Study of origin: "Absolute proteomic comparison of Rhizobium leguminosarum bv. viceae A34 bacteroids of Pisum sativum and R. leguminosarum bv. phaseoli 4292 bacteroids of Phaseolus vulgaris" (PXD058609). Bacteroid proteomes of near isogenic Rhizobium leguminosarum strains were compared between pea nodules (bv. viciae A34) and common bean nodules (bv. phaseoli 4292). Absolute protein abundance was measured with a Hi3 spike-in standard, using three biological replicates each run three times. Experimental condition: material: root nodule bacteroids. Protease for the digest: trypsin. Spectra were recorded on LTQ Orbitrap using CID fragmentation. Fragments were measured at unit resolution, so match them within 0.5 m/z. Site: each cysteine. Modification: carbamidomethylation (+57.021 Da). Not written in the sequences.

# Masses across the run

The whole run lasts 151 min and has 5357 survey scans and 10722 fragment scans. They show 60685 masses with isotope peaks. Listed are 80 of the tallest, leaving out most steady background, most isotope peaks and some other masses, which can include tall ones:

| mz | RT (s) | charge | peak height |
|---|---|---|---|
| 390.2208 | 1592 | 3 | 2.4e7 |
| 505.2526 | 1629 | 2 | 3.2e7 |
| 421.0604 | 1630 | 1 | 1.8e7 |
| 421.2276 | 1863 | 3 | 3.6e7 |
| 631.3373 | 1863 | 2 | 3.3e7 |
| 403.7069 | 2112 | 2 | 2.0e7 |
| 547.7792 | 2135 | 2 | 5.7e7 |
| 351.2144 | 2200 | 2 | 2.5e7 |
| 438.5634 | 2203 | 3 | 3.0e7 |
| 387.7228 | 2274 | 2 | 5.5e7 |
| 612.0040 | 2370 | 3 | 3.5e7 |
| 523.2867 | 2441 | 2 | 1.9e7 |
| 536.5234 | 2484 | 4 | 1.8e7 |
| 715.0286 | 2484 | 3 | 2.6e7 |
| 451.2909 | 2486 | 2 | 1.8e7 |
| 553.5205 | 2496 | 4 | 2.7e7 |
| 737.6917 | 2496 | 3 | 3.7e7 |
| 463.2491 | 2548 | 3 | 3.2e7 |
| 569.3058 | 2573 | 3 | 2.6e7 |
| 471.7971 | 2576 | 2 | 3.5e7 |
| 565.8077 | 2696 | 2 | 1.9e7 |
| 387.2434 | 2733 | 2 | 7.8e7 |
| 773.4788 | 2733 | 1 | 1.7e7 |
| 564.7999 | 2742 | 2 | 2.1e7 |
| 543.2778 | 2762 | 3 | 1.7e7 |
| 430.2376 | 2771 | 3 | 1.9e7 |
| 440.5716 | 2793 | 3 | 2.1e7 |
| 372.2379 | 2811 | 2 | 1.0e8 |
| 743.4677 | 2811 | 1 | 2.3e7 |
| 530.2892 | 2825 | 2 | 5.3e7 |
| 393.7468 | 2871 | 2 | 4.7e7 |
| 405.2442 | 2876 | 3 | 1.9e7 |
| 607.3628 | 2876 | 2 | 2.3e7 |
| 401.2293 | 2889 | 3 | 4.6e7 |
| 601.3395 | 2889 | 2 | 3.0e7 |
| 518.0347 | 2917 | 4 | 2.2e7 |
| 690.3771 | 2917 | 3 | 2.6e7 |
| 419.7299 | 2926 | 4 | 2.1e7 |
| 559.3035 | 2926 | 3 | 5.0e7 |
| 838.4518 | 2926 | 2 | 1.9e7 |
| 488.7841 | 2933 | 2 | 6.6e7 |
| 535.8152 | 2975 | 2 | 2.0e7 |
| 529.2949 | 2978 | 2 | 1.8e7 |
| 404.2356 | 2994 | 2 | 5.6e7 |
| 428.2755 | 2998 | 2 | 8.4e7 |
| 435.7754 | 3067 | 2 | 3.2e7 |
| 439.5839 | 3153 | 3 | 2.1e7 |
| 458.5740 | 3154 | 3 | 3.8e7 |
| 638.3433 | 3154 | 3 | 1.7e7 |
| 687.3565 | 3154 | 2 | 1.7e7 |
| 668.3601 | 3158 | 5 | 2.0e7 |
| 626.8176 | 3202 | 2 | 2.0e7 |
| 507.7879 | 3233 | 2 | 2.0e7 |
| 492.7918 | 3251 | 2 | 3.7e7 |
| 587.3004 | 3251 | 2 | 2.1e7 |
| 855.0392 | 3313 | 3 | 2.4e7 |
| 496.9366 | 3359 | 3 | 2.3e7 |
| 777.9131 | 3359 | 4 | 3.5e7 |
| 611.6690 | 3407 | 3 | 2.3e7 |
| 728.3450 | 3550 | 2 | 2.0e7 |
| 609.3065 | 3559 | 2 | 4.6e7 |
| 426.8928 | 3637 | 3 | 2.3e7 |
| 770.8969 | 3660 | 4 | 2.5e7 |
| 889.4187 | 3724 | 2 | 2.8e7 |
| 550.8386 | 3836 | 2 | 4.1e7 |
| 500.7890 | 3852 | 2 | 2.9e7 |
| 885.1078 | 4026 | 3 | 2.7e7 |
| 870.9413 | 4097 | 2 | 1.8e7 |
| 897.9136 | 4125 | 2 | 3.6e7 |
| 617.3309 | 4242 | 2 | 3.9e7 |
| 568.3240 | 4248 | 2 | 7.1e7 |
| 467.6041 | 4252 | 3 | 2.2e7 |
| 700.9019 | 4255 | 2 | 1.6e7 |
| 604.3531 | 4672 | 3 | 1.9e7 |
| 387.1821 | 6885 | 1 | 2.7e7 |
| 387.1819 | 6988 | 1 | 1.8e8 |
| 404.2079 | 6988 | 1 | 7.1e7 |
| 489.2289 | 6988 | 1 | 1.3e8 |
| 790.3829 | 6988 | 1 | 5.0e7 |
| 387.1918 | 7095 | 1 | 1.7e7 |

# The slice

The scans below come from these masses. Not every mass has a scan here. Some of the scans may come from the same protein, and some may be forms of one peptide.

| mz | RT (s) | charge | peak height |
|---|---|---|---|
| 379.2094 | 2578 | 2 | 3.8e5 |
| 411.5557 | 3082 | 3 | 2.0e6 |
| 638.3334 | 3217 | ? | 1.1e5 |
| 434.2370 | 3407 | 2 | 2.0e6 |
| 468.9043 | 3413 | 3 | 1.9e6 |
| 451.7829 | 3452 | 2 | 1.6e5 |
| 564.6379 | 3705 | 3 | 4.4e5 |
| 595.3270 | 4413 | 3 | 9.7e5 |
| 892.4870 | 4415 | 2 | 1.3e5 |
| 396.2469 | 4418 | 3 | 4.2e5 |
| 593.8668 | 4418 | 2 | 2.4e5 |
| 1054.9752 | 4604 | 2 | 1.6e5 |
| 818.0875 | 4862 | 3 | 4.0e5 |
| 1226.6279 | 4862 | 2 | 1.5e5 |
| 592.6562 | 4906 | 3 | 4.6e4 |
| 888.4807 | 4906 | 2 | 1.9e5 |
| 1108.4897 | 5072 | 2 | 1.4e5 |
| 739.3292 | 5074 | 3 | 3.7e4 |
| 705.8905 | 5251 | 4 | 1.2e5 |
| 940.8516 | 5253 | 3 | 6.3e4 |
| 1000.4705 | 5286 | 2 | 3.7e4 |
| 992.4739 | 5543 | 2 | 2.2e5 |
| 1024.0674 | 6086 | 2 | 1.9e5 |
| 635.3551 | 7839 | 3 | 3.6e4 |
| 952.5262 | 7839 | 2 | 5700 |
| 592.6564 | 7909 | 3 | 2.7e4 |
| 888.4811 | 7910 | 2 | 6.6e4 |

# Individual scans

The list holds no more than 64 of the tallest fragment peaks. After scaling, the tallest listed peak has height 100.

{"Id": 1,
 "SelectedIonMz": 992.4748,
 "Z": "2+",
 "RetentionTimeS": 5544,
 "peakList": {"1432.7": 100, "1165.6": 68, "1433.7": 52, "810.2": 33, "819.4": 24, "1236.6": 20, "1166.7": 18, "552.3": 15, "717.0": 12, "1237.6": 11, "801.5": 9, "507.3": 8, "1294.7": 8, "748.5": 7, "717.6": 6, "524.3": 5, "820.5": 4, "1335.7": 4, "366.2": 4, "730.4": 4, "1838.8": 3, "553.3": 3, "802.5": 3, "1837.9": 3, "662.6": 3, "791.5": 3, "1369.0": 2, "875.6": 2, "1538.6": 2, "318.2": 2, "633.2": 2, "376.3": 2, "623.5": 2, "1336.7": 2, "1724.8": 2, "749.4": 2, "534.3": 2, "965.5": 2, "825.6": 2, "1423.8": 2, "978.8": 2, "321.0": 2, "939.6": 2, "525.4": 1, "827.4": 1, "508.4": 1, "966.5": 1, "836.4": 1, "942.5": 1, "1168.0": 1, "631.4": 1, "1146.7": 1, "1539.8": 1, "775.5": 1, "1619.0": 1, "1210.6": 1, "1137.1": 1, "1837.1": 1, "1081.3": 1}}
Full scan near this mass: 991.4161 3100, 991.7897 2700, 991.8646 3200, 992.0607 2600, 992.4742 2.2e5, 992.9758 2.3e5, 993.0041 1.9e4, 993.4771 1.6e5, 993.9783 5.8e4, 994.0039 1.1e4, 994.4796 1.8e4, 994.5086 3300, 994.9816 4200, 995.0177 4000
Identified fragments: y(7) = 939.6, y(9) = 1165.6, y(10) = 1236.6, y(11) = 1335.7, y(12) = 1432.7, y(12)++ = 717.0, y(13)++ = 810.2, y(14)++ = 875.6, b(3) = 366.2, b(4) = 552.3, b(6) = 748.5, b(7) = 819.4, b(13) = 1538.6, b(14) = 1724.8, b(15) = 1837.9, b(6)-H2O = 730.4, b(7)-H2O = 801.5, a(4) = 524.3, a(7) = 791.5, a(11) = 1294.7, b(4) M+1 = 553.3, b(6) M+1 = 749.4, b(7)-H2O M+1 = 802.5, b(7) M+1 = 820.5, y(9) M+1 = 1166.7, y(10) M+1 = 1237.6, y(11) M+1 = 1336.7, y(12) M+1 = 1433.7, b(13) M+1 = 1539.8, b(15) M+1 = 1838.8
Top hit: SFMWPVAPENYSEWLK (confident)

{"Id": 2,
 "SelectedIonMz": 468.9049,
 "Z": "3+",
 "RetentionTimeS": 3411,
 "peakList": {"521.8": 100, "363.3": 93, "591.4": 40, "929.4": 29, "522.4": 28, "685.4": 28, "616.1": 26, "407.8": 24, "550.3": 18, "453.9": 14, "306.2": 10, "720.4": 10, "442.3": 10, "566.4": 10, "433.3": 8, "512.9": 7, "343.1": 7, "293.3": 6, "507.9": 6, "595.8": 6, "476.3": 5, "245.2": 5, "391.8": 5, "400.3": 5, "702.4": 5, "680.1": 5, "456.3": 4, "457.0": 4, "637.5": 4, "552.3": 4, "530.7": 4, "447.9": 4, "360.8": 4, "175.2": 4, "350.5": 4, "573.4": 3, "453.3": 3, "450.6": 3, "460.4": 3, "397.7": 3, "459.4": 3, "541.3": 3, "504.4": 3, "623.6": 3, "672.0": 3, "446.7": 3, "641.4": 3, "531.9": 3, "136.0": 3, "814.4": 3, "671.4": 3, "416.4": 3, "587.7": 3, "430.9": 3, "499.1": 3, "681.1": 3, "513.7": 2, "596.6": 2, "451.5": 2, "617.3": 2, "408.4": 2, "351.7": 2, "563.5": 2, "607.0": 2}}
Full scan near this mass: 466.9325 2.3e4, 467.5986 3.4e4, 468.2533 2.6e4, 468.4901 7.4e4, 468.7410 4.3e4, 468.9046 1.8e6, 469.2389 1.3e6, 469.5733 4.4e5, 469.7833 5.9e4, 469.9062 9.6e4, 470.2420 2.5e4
Identified fragments: none made
Top hit: unidentified

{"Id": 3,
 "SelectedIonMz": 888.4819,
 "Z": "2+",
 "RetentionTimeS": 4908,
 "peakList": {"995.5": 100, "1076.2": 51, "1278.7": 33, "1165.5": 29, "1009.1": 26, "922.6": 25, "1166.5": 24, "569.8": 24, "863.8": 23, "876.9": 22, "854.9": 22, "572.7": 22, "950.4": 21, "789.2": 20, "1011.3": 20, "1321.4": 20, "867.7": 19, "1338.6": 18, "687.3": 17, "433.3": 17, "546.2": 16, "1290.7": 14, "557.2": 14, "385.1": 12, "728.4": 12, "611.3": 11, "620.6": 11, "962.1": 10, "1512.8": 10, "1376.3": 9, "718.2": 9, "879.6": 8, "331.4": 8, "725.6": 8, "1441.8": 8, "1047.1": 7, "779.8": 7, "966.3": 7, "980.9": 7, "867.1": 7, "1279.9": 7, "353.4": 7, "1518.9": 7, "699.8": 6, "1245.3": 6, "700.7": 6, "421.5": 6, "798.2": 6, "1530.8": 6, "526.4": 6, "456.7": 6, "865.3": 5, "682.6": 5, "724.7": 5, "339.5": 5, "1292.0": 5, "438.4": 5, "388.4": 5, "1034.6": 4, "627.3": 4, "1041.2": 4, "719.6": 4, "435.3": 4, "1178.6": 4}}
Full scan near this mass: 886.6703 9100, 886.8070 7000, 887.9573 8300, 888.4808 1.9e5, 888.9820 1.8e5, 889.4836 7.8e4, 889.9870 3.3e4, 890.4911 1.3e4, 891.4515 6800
Identified fragments: y(10)++ = 526.4, y(12) = 1165.5, y(13) = 1278.7, b(6) = 611.3, b(8) = 725.6, b(16) = 1530.8, y(10)-NH3 = 1034.6, b(15)-H2O = 1441.8, b(16)-H2O = 1512.8, precursor-H2O++ = 879.6, y(12) M+1 = 1166.5, y(13) M+1 = 1279.9
Top hit: VDALVIGGGMANTFIAAR (probable)

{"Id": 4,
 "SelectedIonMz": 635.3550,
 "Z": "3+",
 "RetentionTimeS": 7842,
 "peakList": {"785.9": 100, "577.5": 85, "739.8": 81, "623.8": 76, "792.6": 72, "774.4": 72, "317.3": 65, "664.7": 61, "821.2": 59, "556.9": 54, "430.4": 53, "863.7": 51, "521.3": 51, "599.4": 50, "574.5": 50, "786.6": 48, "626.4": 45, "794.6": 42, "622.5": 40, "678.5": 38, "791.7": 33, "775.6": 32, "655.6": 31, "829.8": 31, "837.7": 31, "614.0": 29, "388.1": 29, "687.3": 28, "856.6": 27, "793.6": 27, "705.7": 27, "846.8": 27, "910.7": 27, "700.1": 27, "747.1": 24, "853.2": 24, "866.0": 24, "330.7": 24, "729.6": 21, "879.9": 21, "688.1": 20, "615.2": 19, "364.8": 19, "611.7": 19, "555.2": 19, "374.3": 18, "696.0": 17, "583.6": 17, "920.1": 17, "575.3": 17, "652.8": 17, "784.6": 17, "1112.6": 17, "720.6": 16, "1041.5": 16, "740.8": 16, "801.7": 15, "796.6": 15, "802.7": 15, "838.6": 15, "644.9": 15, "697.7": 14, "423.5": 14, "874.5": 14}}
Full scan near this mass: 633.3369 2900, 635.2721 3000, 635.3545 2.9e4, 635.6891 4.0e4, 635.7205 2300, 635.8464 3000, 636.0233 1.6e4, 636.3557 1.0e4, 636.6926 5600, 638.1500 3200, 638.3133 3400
Identified fragments: y(3) = 317.3, y(4) = 430.4, y(5) = 577.5, y(6) = 678.5, y(7) = 792.6, y(8) = 863.7, y(11)++ = 555.2, y(12)++ = 583.6, b(6) = 626.4, b(8) = 796.6, b(10) = 910.7, b(11) = 1041.5, b(11)++ = 521.3, b(12) = 1112.6, b(12)++ = 556.9, b(13)++ = 614.0, b(14)++ = 664.7, b(16)++ = 794.6, b(18)-H2O++ = 856.6, y(7) M+1 = 793.6
Top hit: KVDALVIGGGMANTFIAAR (confident)

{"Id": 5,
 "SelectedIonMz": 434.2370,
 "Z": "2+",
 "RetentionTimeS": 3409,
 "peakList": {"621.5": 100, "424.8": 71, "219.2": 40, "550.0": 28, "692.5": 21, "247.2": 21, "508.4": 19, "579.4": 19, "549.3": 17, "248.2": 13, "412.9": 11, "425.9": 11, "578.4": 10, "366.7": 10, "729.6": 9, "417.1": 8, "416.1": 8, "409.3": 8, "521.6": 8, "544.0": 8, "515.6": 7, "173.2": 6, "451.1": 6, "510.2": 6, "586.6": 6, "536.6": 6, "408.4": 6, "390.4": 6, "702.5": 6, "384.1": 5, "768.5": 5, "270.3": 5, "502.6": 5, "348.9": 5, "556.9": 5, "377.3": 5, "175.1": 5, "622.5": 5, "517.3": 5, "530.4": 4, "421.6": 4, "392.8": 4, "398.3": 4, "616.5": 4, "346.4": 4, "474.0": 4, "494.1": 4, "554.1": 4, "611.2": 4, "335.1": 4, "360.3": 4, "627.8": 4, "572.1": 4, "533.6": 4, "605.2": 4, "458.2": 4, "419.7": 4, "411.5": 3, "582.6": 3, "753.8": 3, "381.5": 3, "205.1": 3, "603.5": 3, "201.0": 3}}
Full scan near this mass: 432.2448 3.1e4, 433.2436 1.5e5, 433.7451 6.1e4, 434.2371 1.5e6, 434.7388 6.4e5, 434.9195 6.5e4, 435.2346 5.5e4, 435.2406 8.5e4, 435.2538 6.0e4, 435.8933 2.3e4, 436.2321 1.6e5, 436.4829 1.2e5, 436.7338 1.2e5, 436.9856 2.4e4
Identified fragments: y(3) = 377.3, y(4) = 508.4, y(5) = 621.5, y(6) = 768.5, b(2) = 247.2, a(2) = 219.2, precursor-H2O++ = 424.8, y(5) M+1 = 622.5
Top hit: VFLMETK (likely)

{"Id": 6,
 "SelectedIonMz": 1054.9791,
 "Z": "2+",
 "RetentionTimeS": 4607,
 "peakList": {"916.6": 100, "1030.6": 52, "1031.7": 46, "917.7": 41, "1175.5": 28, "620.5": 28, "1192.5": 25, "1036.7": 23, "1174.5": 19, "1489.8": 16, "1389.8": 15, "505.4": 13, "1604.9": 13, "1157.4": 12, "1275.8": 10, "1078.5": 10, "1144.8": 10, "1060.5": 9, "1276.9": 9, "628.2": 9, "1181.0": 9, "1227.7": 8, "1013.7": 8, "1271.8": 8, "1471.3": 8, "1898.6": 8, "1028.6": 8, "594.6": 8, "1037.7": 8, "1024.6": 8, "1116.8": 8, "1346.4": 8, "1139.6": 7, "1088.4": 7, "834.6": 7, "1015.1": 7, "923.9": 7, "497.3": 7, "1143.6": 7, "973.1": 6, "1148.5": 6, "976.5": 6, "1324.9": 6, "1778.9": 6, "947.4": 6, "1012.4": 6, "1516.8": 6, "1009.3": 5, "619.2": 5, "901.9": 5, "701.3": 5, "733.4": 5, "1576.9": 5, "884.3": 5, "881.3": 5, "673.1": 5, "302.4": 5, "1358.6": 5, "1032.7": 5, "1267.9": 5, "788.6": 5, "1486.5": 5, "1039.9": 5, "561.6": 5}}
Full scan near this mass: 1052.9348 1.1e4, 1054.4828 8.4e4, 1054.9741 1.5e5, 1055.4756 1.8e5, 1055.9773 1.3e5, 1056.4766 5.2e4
Identified fragments: y(4) = 505.4, y(5) = 620.5, y(6) = 733.4, y(9) = 1031.7, y(10) = 1144.8, y(11) = 1275.8, y(15) = 1778.9, b(8) = 834.6, b(10) = 1078.5, b(11) = 1192.5, b(14) = 1489.8, b(15) = 1604.9, y(9)-H2O = 1013.7, y(16)-H2O++ = 916.6, b(7)-H2O = 701.3, b(9)-H2O = 947.4, b(10)-H2O = 1060.5, b(11)-H2O = 1174.5, b(11)-NH3 = 1175.5, b(12)-H2O = 1271.8, b(13)-H2O = 1358.6, y(9) M+1 = 1032.7, y(11) M+1 = 1276.9
Top hit: TGTASDWDMINPSLN[Deamidated]GSWR (probable); alternatively TGTASDWDMINPSLNGSWR selected as M+1 (unlikely)

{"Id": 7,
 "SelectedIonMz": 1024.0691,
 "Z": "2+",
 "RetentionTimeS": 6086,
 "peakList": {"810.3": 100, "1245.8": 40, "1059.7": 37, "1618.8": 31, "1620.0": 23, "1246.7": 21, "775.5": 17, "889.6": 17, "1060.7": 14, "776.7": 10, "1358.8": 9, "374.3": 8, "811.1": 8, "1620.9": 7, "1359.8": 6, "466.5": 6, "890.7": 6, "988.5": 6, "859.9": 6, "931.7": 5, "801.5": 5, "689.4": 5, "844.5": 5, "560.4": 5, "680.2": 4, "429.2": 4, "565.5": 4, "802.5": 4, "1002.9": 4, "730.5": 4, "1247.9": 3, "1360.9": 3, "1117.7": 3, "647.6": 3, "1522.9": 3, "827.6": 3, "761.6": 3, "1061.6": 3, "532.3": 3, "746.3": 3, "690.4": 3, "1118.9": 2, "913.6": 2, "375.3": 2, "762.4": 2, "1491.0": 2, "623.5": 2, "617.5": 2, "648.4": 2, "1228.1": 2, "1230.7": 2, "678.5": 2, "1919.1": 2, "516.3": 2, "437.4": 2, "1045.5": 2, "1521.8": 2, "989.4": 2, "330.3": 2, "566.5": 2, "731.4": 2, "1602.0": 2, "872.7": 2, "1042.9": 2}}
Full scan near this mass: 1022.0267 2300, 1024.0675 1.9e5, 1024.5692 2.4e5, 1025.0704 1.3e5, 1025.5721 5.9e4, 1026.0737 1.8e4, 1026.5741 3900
Identified fragments: y(3) = 466.5, y(4) = 565.5, y(5) = 678.5, y(6) = 775.5, y(7) = 889.6, y(9) = 1059.7, y(10) = 1245.8, y(10)++ = 623.5, y(11) = 1358.8, y(11)++ = 680.2, y(12)++ = 761.6, y(13) = 1618.8, y(13)++ = 810.3, b(3) = 330.3, b(4) = 429.2, b(6) = 689.4, b(7) = 802.5, b(8) = 988.5, b(9) = 1045.5, y(13)-NH3 = 1602.0, y(16)-NH3 = 1919.1, y(4) M+1 = 566.5, b(6) M+1 = 690.4, y(7) M+1 = 890.7, b(8) M+1 = 989.4, y(9) M+1 = 1060.7, y(10) M+1 = 1246.7, y(11) M+1 = 1359.8, y(13) M+1 = 1620.0
Top hit: [Gln->pyro-Glu]-QFAVPYLWGLNPIVYRK (confident)

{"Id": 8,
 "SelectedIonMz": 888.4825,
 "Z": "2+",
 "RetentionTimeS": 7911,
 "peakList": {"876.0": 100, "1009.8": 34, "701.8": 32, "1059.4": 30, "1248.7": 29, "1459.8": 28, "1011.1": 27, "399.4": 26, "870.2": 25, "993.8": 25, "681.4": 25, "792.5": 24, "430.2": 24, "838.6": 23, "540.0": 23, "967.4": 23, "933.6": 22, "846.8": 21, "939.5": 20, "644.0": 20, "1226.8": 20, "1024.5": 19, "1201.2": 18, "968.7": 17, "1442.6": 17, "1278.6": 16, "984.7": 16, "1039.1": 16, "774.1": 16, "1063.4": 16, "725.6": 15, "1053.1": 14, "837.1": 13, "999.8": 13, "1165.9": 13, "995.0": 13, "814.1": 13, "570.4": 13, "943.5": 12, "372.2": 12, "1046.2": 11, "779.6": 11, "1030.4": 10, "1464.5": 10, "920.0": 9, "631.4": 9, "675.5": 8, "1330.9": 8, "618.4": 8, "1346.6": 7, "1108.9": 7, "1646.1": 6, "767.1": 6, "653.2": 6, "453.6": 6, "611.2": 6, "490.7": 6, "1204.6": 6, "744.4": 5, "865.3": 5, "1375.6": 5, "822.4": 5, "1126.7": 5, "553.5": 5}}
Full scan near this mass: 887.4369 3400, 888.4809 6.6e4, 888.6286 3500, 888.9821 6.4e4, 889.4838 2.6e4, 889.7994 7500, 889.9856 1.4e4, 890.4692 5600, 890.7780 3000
The same precursor as scan 3, but 50 min later. The peaks in common include that scan's b(6), b(8) and y(13).
Identified fragments: y(4) = 430.2, y(7) = 792.5, y(13) = 1278.6, b(4) = 399.4, b(6) = 611.2, b(8) = 725.6, b(11) = 984.7, b(14) = 1346.6, b(15) = 1459.8, b(15)-NH3 = 1442.6
Top hit: VDALVIGGGMANTFIAAR (confident)

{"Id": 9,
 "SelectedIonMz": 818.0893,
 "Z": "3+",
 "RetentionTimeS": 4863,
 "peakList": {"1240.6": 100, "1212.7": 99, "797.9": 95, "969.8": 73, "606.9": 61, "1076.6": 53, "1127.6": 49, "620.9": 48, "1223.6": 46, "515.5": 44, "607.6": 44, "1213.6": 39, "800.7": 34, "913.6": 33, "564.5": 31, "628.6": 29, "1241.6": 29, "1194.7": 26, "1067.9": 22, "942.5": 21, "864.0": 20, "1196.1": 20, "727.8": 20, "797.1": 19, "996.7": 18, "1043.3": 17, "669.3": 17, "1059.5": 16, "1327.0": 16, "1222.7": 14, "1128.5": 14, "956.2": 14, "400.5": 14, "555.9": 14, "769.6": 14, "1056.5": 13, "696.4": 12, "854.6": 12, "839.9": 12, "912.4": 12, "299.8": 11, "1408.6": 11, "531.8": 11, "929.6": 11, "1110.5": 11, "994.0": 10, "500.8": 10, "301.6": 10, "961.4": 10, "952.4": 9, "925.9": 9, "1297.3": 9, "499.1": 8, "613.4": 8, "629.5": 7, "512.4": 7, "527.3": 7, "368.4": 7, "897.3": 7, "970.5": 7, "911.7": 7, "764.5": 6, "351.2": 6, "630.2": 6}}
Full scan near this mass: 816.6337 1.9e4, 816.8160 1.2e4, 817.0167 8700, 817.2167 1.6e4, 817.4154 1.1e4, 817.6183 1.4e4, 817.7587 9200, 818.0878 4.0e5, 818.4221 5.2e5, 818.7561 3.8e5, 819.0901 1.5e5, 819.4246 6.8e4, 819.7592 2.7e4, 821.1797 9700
Identified fragments: y(4) = 400.5, y(5) = 515.5, y(6) = 628.6, y(7) = 727.8, y(9) = 929.6, y(12) = 1212.7, y(12)++ = 606.9, y(19)++ = 970.5, b(10) = 942.5, b(11) = 1056.5, b(12)++ = 564.5, b(13) = 1240.6, b(13)++ = 620.9, b(14)++ = 669.3, b(17)++ = 797.9, b(20)++ = 969.8, b(22)++ = 1076.6, b(5)-NH3 = 368.4, b(13)-H2O = 1222.7, b(18)-H2O++ = 854.6, b(22)-H2O++ = 1067.9, b(12) or y(22)++ = 1127.6, y(6) M+1 = 629.5, y(12) M+1 = 1213.6, b(13) M+1 = 1241.6
Top hit: AGAANETVDINAIPADAMVLDVGPK (confident)

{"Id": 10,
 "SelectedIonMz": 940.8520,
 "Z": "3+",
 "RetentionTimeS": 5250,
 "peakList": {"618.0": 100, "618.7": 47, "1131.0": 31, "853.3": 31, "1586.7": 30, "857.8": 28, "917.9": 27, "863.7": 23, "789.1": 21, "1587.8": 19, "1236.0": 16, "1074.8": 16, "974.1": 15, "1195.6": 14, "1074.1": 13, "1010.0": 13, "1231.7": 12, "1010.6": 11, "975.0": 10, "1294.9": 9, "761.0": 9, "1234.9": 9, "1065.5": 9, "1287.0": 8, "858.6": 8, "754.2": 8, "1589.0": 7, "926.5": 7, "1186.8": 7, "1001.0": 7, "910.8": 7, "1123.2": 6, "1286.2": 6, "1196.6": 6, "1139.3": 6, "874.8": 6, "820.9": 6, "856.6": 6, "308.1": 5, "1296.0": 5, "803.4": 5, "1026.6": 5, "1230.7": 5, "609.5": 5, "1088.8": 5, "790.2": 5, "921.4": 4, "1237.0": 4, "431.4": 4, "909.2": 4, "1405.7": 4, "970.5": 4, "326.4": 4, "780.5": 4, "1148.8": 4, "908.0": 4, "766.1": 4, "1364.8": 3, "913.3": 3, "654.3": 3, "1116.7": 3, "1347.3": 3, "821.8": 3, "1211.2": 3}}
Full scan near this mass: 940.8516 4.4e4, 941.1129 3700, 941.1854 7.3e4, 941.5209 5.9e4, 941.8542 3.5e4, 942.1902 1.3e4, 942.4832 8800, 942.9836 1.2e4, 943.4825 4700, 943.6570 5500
Identified fragments: y(5) = 431.4, y(13) = 1234.9, y(13)++ = 618.0, y(17)++ = 789.1, y(18)++ = 853.3, y(19)++ = 917.9, y(20)++ = 974.1, y(21)++ = 1010.0, y(22)++ = 1074.1, y(23)++ = 1131.0, y(25)++ = 1230.7, y(25)+++ = 820.9, y(26)++ = 1294.9, y(26)+++ = 863.7, b(7) = 803.4, b(10) = 1116.7, b(15) = 1586.7, b(22)++ = 1139.3, b(9)-NH3 = 970.5, y(26)-H2O+++ or y(26)-NH3+++ = 857.8, y(22)-H2O++ or y(22)-NH3++ = 1065.5, b(23)++ or y(24)++ = 1195.6, b(15) M+1 = 1587.8
Top hit: TMQAELEALEKGLGDPARPVVAIVGGAK (confident)

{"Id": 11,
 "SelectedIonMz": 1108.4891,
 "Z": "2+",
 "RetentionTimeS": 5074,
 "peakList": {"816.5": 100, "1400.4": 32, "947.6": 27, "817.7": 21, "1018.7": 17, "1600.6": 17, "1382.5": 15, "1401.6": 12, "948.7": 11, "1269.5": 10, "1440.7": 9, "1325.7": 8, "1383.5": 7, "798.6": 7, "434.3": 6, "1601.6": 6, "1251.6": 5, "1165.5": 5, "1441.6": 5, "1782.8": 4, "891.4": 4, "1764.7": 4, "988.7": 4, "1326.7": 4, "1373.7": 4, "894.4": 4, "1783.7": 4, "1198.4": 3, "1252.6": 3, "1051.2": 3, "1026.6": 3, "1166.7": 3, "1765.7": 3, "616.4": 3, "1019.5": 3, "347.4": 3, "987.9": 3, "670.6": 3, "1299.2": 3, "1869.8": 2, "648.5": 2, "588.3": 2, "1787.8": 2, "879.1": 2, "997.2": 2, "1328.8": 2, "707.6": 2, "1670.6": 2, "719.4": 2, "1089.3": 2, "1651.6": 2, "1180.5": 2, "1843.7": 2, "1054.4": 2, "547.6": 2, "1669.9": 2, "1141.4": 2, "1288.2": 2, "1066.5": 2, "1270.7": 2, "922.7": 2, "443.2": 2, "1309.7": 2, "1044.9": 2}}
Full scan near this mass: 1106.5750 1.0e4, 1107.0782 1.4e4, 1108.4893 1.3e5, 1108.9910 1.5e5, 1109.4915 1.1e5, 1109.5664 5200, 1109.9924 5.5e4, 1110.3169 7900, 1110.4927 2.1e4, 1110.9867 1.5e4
Identified fragments: y(4) = 434.3, y(6) = 648.5, y(7) = 719.4, y(8) = 816.5, y(9) = 947.6, y(10) = 1018.7, y(11) = 1165.5, y(12) = 1325.7, y(13) = 1440.7, y(14) = 1600.6, y(16) = 1843.7, y(17)++ = 987.9, b(6) = 616.4, b(8) = 891.4, b(10) = 1198.4, b(11) = 1269.5, b(12) = 1400.4, b(16) = 1782.8, b(17) = 1869.8, b(10)-H2O = 1180.5, b(11)-H2O = 1251.6, b(12)-H2O = 1382.5, b(15)-H2O = 1651.6, b(16)-H2O = 1764.7, a(6) = 588.3, y(8) M+1 = 817.7, y(9) M+1 = 948.7, y(10) M+1 = 1019.5, y(11) M+1 = 1166.7, b(11)-H2O M+1 = 1252.6, y(12) M+1 = 1326.7, b(12)-H2O M+1 = 1383.5, b(12) M+1 = 1401.6, y(13) M+1 = 1441.6, y(14) M+1 = 1601.6, b(16)-H2O M+1 = 1765.7, b(16) M+1 = 1783.7
Top hit: AGIMGWCDCFAMPATLSAEK (confident)

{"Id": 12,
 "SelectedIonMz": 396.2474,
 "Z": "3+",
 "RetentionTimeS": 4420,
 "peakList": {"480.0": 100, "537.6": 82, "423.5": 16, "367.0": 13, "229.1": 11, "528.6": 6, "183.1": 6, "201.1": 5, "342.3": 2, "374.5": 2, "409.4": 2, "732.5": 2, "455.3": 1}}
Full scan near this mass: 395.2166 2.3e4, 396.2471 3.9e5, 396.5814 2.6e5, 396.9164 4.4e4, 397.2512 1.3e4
Identified fragments: y(6) = 732.5, y(6)++ = 367.0, y(7)++ = 423.5, y(8)++ = 480.0, y(9)++ = 537.6, b(2) = 229.1, b(3) = 342.3, b(4) = 455.3, y(9)-H2O++ = 528.6, a(2) = 201.1
Top hit: IDLLMNLVKK (confident)

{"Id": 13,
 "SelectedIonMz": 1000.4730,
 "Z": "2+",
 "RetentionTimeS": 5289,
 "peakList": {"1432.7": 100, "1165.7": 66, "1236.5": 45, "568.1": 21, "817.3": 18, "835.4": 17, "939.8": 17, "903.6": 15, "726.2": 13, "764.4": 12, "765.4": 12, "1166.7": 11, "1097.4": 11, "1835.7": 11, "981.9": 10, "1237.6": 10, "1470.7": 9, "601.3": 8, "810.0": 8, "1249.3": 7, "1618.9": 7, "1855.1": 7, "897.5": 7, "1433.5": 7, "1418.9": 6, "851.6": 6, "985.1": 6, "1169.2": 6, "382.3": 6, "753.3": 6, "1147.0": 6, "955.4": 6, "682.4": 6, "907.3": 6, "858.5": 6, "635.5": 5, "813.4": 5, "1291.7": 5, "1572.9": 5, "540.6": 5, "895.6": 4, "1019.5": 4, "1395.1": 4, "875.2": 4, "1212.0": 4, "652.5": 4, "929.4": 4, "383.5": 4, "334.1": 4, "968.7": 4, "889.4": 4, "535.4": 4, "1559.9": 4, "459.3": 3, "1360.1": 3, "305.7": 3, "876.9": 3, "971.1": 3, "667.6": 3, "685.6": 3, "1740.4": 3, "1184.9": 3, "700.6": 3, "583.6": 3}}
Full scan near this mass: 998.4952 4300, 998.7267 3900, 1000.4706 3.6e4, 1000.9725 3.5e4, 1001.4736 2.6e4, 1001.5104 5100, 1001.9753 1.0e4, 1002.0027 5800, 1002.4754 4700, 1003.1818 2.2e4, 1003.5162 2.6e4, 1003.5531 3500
Relative to scan 1, this peptide measures about 16.00 Da heavier. Recurring here: that scan's y(7), y(9), y(10), y(12) and y(13)++. Shifted by that mass: that scan's b(3) to 382.3, b(4) to 568.1, b(6) to 764.4, b(7) to 835.4.
Identified fragments: y(7) = 939.8, y(9) = 1165.7, y(10) = 1236.5, y(12) = 1432.7, y(13) = 1618.9, y(13)++ = 810.0, b(3) = 382.3, b(4) = 568.1, b(6) = 764.4, b(7) = 835.4, b(7)-H2O = 817.3, b(15)-H2O = 1835.7, y(9) M+1 = 1166.7, y(10) M+1 = 1237.6
Top hit: SFM[Oxidation]WPVAPENYSEWLK (probable)

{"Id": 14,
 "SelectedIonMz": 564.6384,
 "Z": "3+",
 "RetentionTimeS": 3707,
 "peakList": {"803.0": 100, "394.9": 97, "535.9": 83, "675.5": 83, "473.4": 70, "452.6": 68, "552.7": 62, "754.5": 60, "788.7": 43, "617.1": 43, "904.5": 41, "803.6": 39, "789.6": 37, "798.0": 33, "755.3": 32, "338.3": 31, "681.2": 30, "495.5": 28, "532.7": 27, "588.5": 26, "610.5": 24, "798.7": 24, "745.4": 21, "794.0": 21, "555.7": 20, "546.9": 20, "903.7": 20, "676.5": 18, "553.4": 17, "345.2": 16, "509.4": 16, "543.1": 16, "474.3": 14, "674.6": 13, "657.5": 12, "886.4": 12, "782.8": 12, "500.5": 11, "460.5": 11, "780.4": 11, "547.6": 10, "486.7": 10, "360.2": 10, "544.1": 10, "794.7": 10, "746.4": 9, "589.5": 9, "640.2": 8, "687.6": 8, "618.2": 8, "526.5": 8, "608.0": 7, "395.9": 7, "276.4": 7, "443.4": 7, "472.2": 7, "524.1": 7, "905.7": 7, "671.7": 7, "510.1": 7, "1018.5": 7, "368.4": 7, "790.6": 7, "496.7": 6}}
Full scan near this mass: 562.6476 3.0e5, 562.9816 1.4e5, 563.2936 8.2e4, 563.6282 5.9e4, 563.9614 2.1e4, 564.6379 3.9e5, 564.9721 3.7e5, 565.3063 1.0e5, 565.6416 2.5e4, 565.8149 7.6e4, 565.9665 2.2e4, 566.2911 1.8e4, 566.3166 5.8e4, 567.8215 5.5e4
Identified fragments: y(3) = 360.2, y(4) = 473.4, y(5) = 588.5, y(6) = 675.5, y(7) = 788.7, y(7)++ = 394.9, y(8) = 903.7, y(8)++ = 452.6, y(9) = 1018.5, y(11)++ = 617.1, y(12)++ = 681.2, y(13)++ = 754.5, y(14)++ = 798.0, y(14)+++ = 532.7, b(4) = 460.5, b(6) = 674.6, b(8) = 904.5, b(9)++ = 509.4, b(10)++ = 552.7, b(11)++ = 610.5, y(11)-H2O++ = 608.0, b(9)-H2O++ = 500.5, b(6)-NH3 or y(6)-H2O = 657.5, y(4) M+1 = 474.3, y(5) M+1 = 589.5, y(6) M+1 = 676.5
Top hit: PSFKTLDDLSDIRGK (possible); alternatively PSFKTLDDLSDLRGK (possible)

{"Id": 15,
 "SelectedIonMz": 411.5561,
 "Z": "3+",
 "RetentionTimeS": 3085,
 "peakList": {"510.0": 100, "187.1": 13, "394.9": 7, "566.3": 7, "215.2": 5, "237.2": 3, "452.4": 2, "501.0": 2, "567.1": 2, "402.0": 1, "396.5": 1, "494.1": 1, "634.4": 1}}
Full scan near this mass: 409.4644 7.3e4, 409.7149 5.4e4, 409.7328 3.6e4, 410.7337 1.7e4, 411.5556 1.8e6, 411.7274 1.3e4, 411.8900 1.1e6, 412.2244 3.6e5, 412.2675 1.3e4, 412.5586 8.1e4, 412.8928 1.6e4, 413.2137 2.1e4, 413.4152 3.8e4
Identified fragments: y(4)++ = 237.2, y(7)++ = 394.9, y(8)++ = 452.4, y(9)++ = 510.0, y(10)++ = 566.3, b(2) = 215.2, a(2) or y(2)-NH3 = 187.1
Top hit: TLDDLSDIRGK (possible); alternatively TLDDLSDLRGK (possible)

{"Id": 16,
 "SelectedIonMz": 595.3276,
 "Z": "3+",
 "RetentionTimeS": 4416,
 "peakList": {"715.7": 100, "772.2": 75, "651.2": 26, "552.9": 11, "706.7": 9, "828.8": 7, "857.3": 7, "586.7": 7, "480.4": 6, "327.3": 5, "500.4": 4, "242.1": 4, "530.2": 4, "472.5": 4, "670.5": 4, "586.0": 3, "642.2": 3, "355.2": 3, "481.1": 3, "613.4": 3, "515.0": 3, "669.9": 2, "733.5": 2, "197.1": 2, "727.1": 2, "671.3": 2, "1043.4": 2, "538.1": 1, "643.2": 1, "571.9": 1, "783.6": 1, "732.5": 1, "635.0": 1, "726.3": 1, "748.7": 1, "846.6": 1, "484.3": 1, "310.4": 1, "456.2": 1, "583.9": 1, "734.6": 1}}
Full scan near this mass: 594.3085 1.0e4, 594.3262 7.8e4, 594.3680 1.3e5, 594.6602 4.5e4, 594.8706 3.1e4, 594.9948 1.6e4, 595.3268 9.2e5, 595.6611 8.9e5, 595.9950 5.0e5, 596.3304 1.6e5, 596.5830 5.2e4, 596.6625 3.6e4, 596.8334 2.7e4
Identified fragments: y(5) = 500.4, y(9)++ = 472.5, y(12)++ = 651.2, y(13)++ = 715.7, y(14)++ = 772.2, y(14)+++ = 515.0, y(15)+++ = 552.9, y(16)++ = 857.3, b(3) = 242.1, b(4) = 355.2, b(5) = 484.3, y(13)-H2O++ = 706.7, a(4) = 327.3
Top hit: AGLLEEIDMAKIPNAAK (confident)

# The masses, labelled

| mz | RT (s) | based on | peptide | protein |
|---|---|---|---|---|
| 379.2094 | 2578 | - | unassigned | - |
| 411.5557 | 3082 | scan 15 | TLDDLSDIRGK (I or L uncertain) | pgk |
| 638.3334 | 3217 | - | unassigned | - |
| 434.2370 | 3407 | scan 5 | VFLMETK (uncertain) | Bacterial extracellular solute-binding family protein (A0A2Z4YRW7), if the peptide is right |
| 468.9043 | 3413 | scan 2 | unassigned | - |
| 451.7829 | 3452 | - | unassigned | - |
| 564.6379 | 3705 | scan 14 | PSFKTLDDLSDIRGK (I or L uncertain) | pgk |
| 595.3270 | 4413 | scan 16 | AGLLEEIDMAKIPNAAK | Bacterial extracellular solute-binding family protein (A0A2Z4YRW7) |
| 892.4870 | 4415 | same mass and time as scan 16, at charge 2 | AGLLEEIDMAKIPNAAK | Bacterial extracellular solute-binding family protein (A0A2Z4YRW7) |
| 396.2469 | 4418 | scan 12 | IDLLMNLVKK | pgk |
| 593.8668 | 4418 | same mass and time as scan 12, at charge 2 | IDLLMNLVKK | pgk |
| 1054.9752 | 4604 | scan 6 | TGTASDWDMINPSLN[Deamidated]GSWR | Bacterial extracellular solute-binding family protein (A0A2Z4YRW7) |
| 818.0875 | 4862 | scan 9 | AGAANETVDINAIPADAMVLDVGPK | pgk |
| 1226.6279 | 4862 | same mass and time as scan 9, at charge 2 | AGAANETVDINAIPADAMVLDVGPK | pgk |
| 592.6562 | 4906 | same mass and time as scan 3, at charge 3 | VDALVIGGGMANTFIAAR | pgk |
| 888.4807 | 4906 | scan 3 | VDALVIGGGMANTFIAAR | pgk |
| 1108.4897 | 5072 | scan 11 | AGIMGWCDCFAMPATLSAEK | Bacterial extracellular solute-binding family protein (A0A2Z4YRW7) |
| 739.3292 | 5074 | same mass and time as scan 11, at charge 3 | AGIMGWCDCFAMPATLSAEK | Bacterial extracellular solute-binding family protein (A0A2Z4YRW7) |
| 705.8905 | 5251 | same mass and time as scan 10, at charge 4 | TMQAELEALEKGLGDPARPVVAIVGGAK | pgk |
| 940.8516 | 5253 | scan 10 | TMQAELEALEKGLGDPARPVVAIVGGAK | pgk |
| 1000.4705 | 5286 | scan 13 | SFM[Oxidation]WPVAPENYSEWLK | Bacterial extracellular solute-binding family protein (A0A2Z4YRW7) |
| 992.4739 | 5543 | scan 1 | SFMWPVAPENYSEWLK | Bacterial extracellular solute-binding family protein (A0A2Z4YRW7) |
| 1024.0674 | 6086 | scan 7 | [Gln->pyro-Glu]-QFAVPYLWGLNPIVYRK | Bacterial extracellular solute-binding family protein (A0A2Z4YRW7) |
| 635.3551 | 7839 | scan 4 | KVDALVIGGGMANTFIAAR | pgk |
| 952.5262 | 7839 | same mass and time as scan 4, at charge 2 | KVDALVIGGGMANTFIAAR | pgk |
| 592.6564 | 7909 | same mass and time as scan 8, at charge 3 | VDALVIGGGMANTFIAAR | pgk |
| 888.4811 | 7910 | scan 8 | VDALVIGGGMANTFIAAR | pgk |

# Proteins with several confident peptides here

- Scans 1, 6, 7, 11, 13 and 16: 5 peptides of Bacterial extracellular solute-binding family protein (DLJ82_5581, A0A2Z4YRW7). These scans cover residues 79-97, 101-117, 135-151, 263-282 and 337-352 of its 360 residues. Scan 5 may belong here too.
- Scans 3, 4, 8, 9, 10, 12, 14 and 15: 7 peptides of Phosphoglycerate kinase (pgk, A0A444HNW0). These scans cover residues 20-34, 190-217, 222-249 and 294-318 of its 419 residues.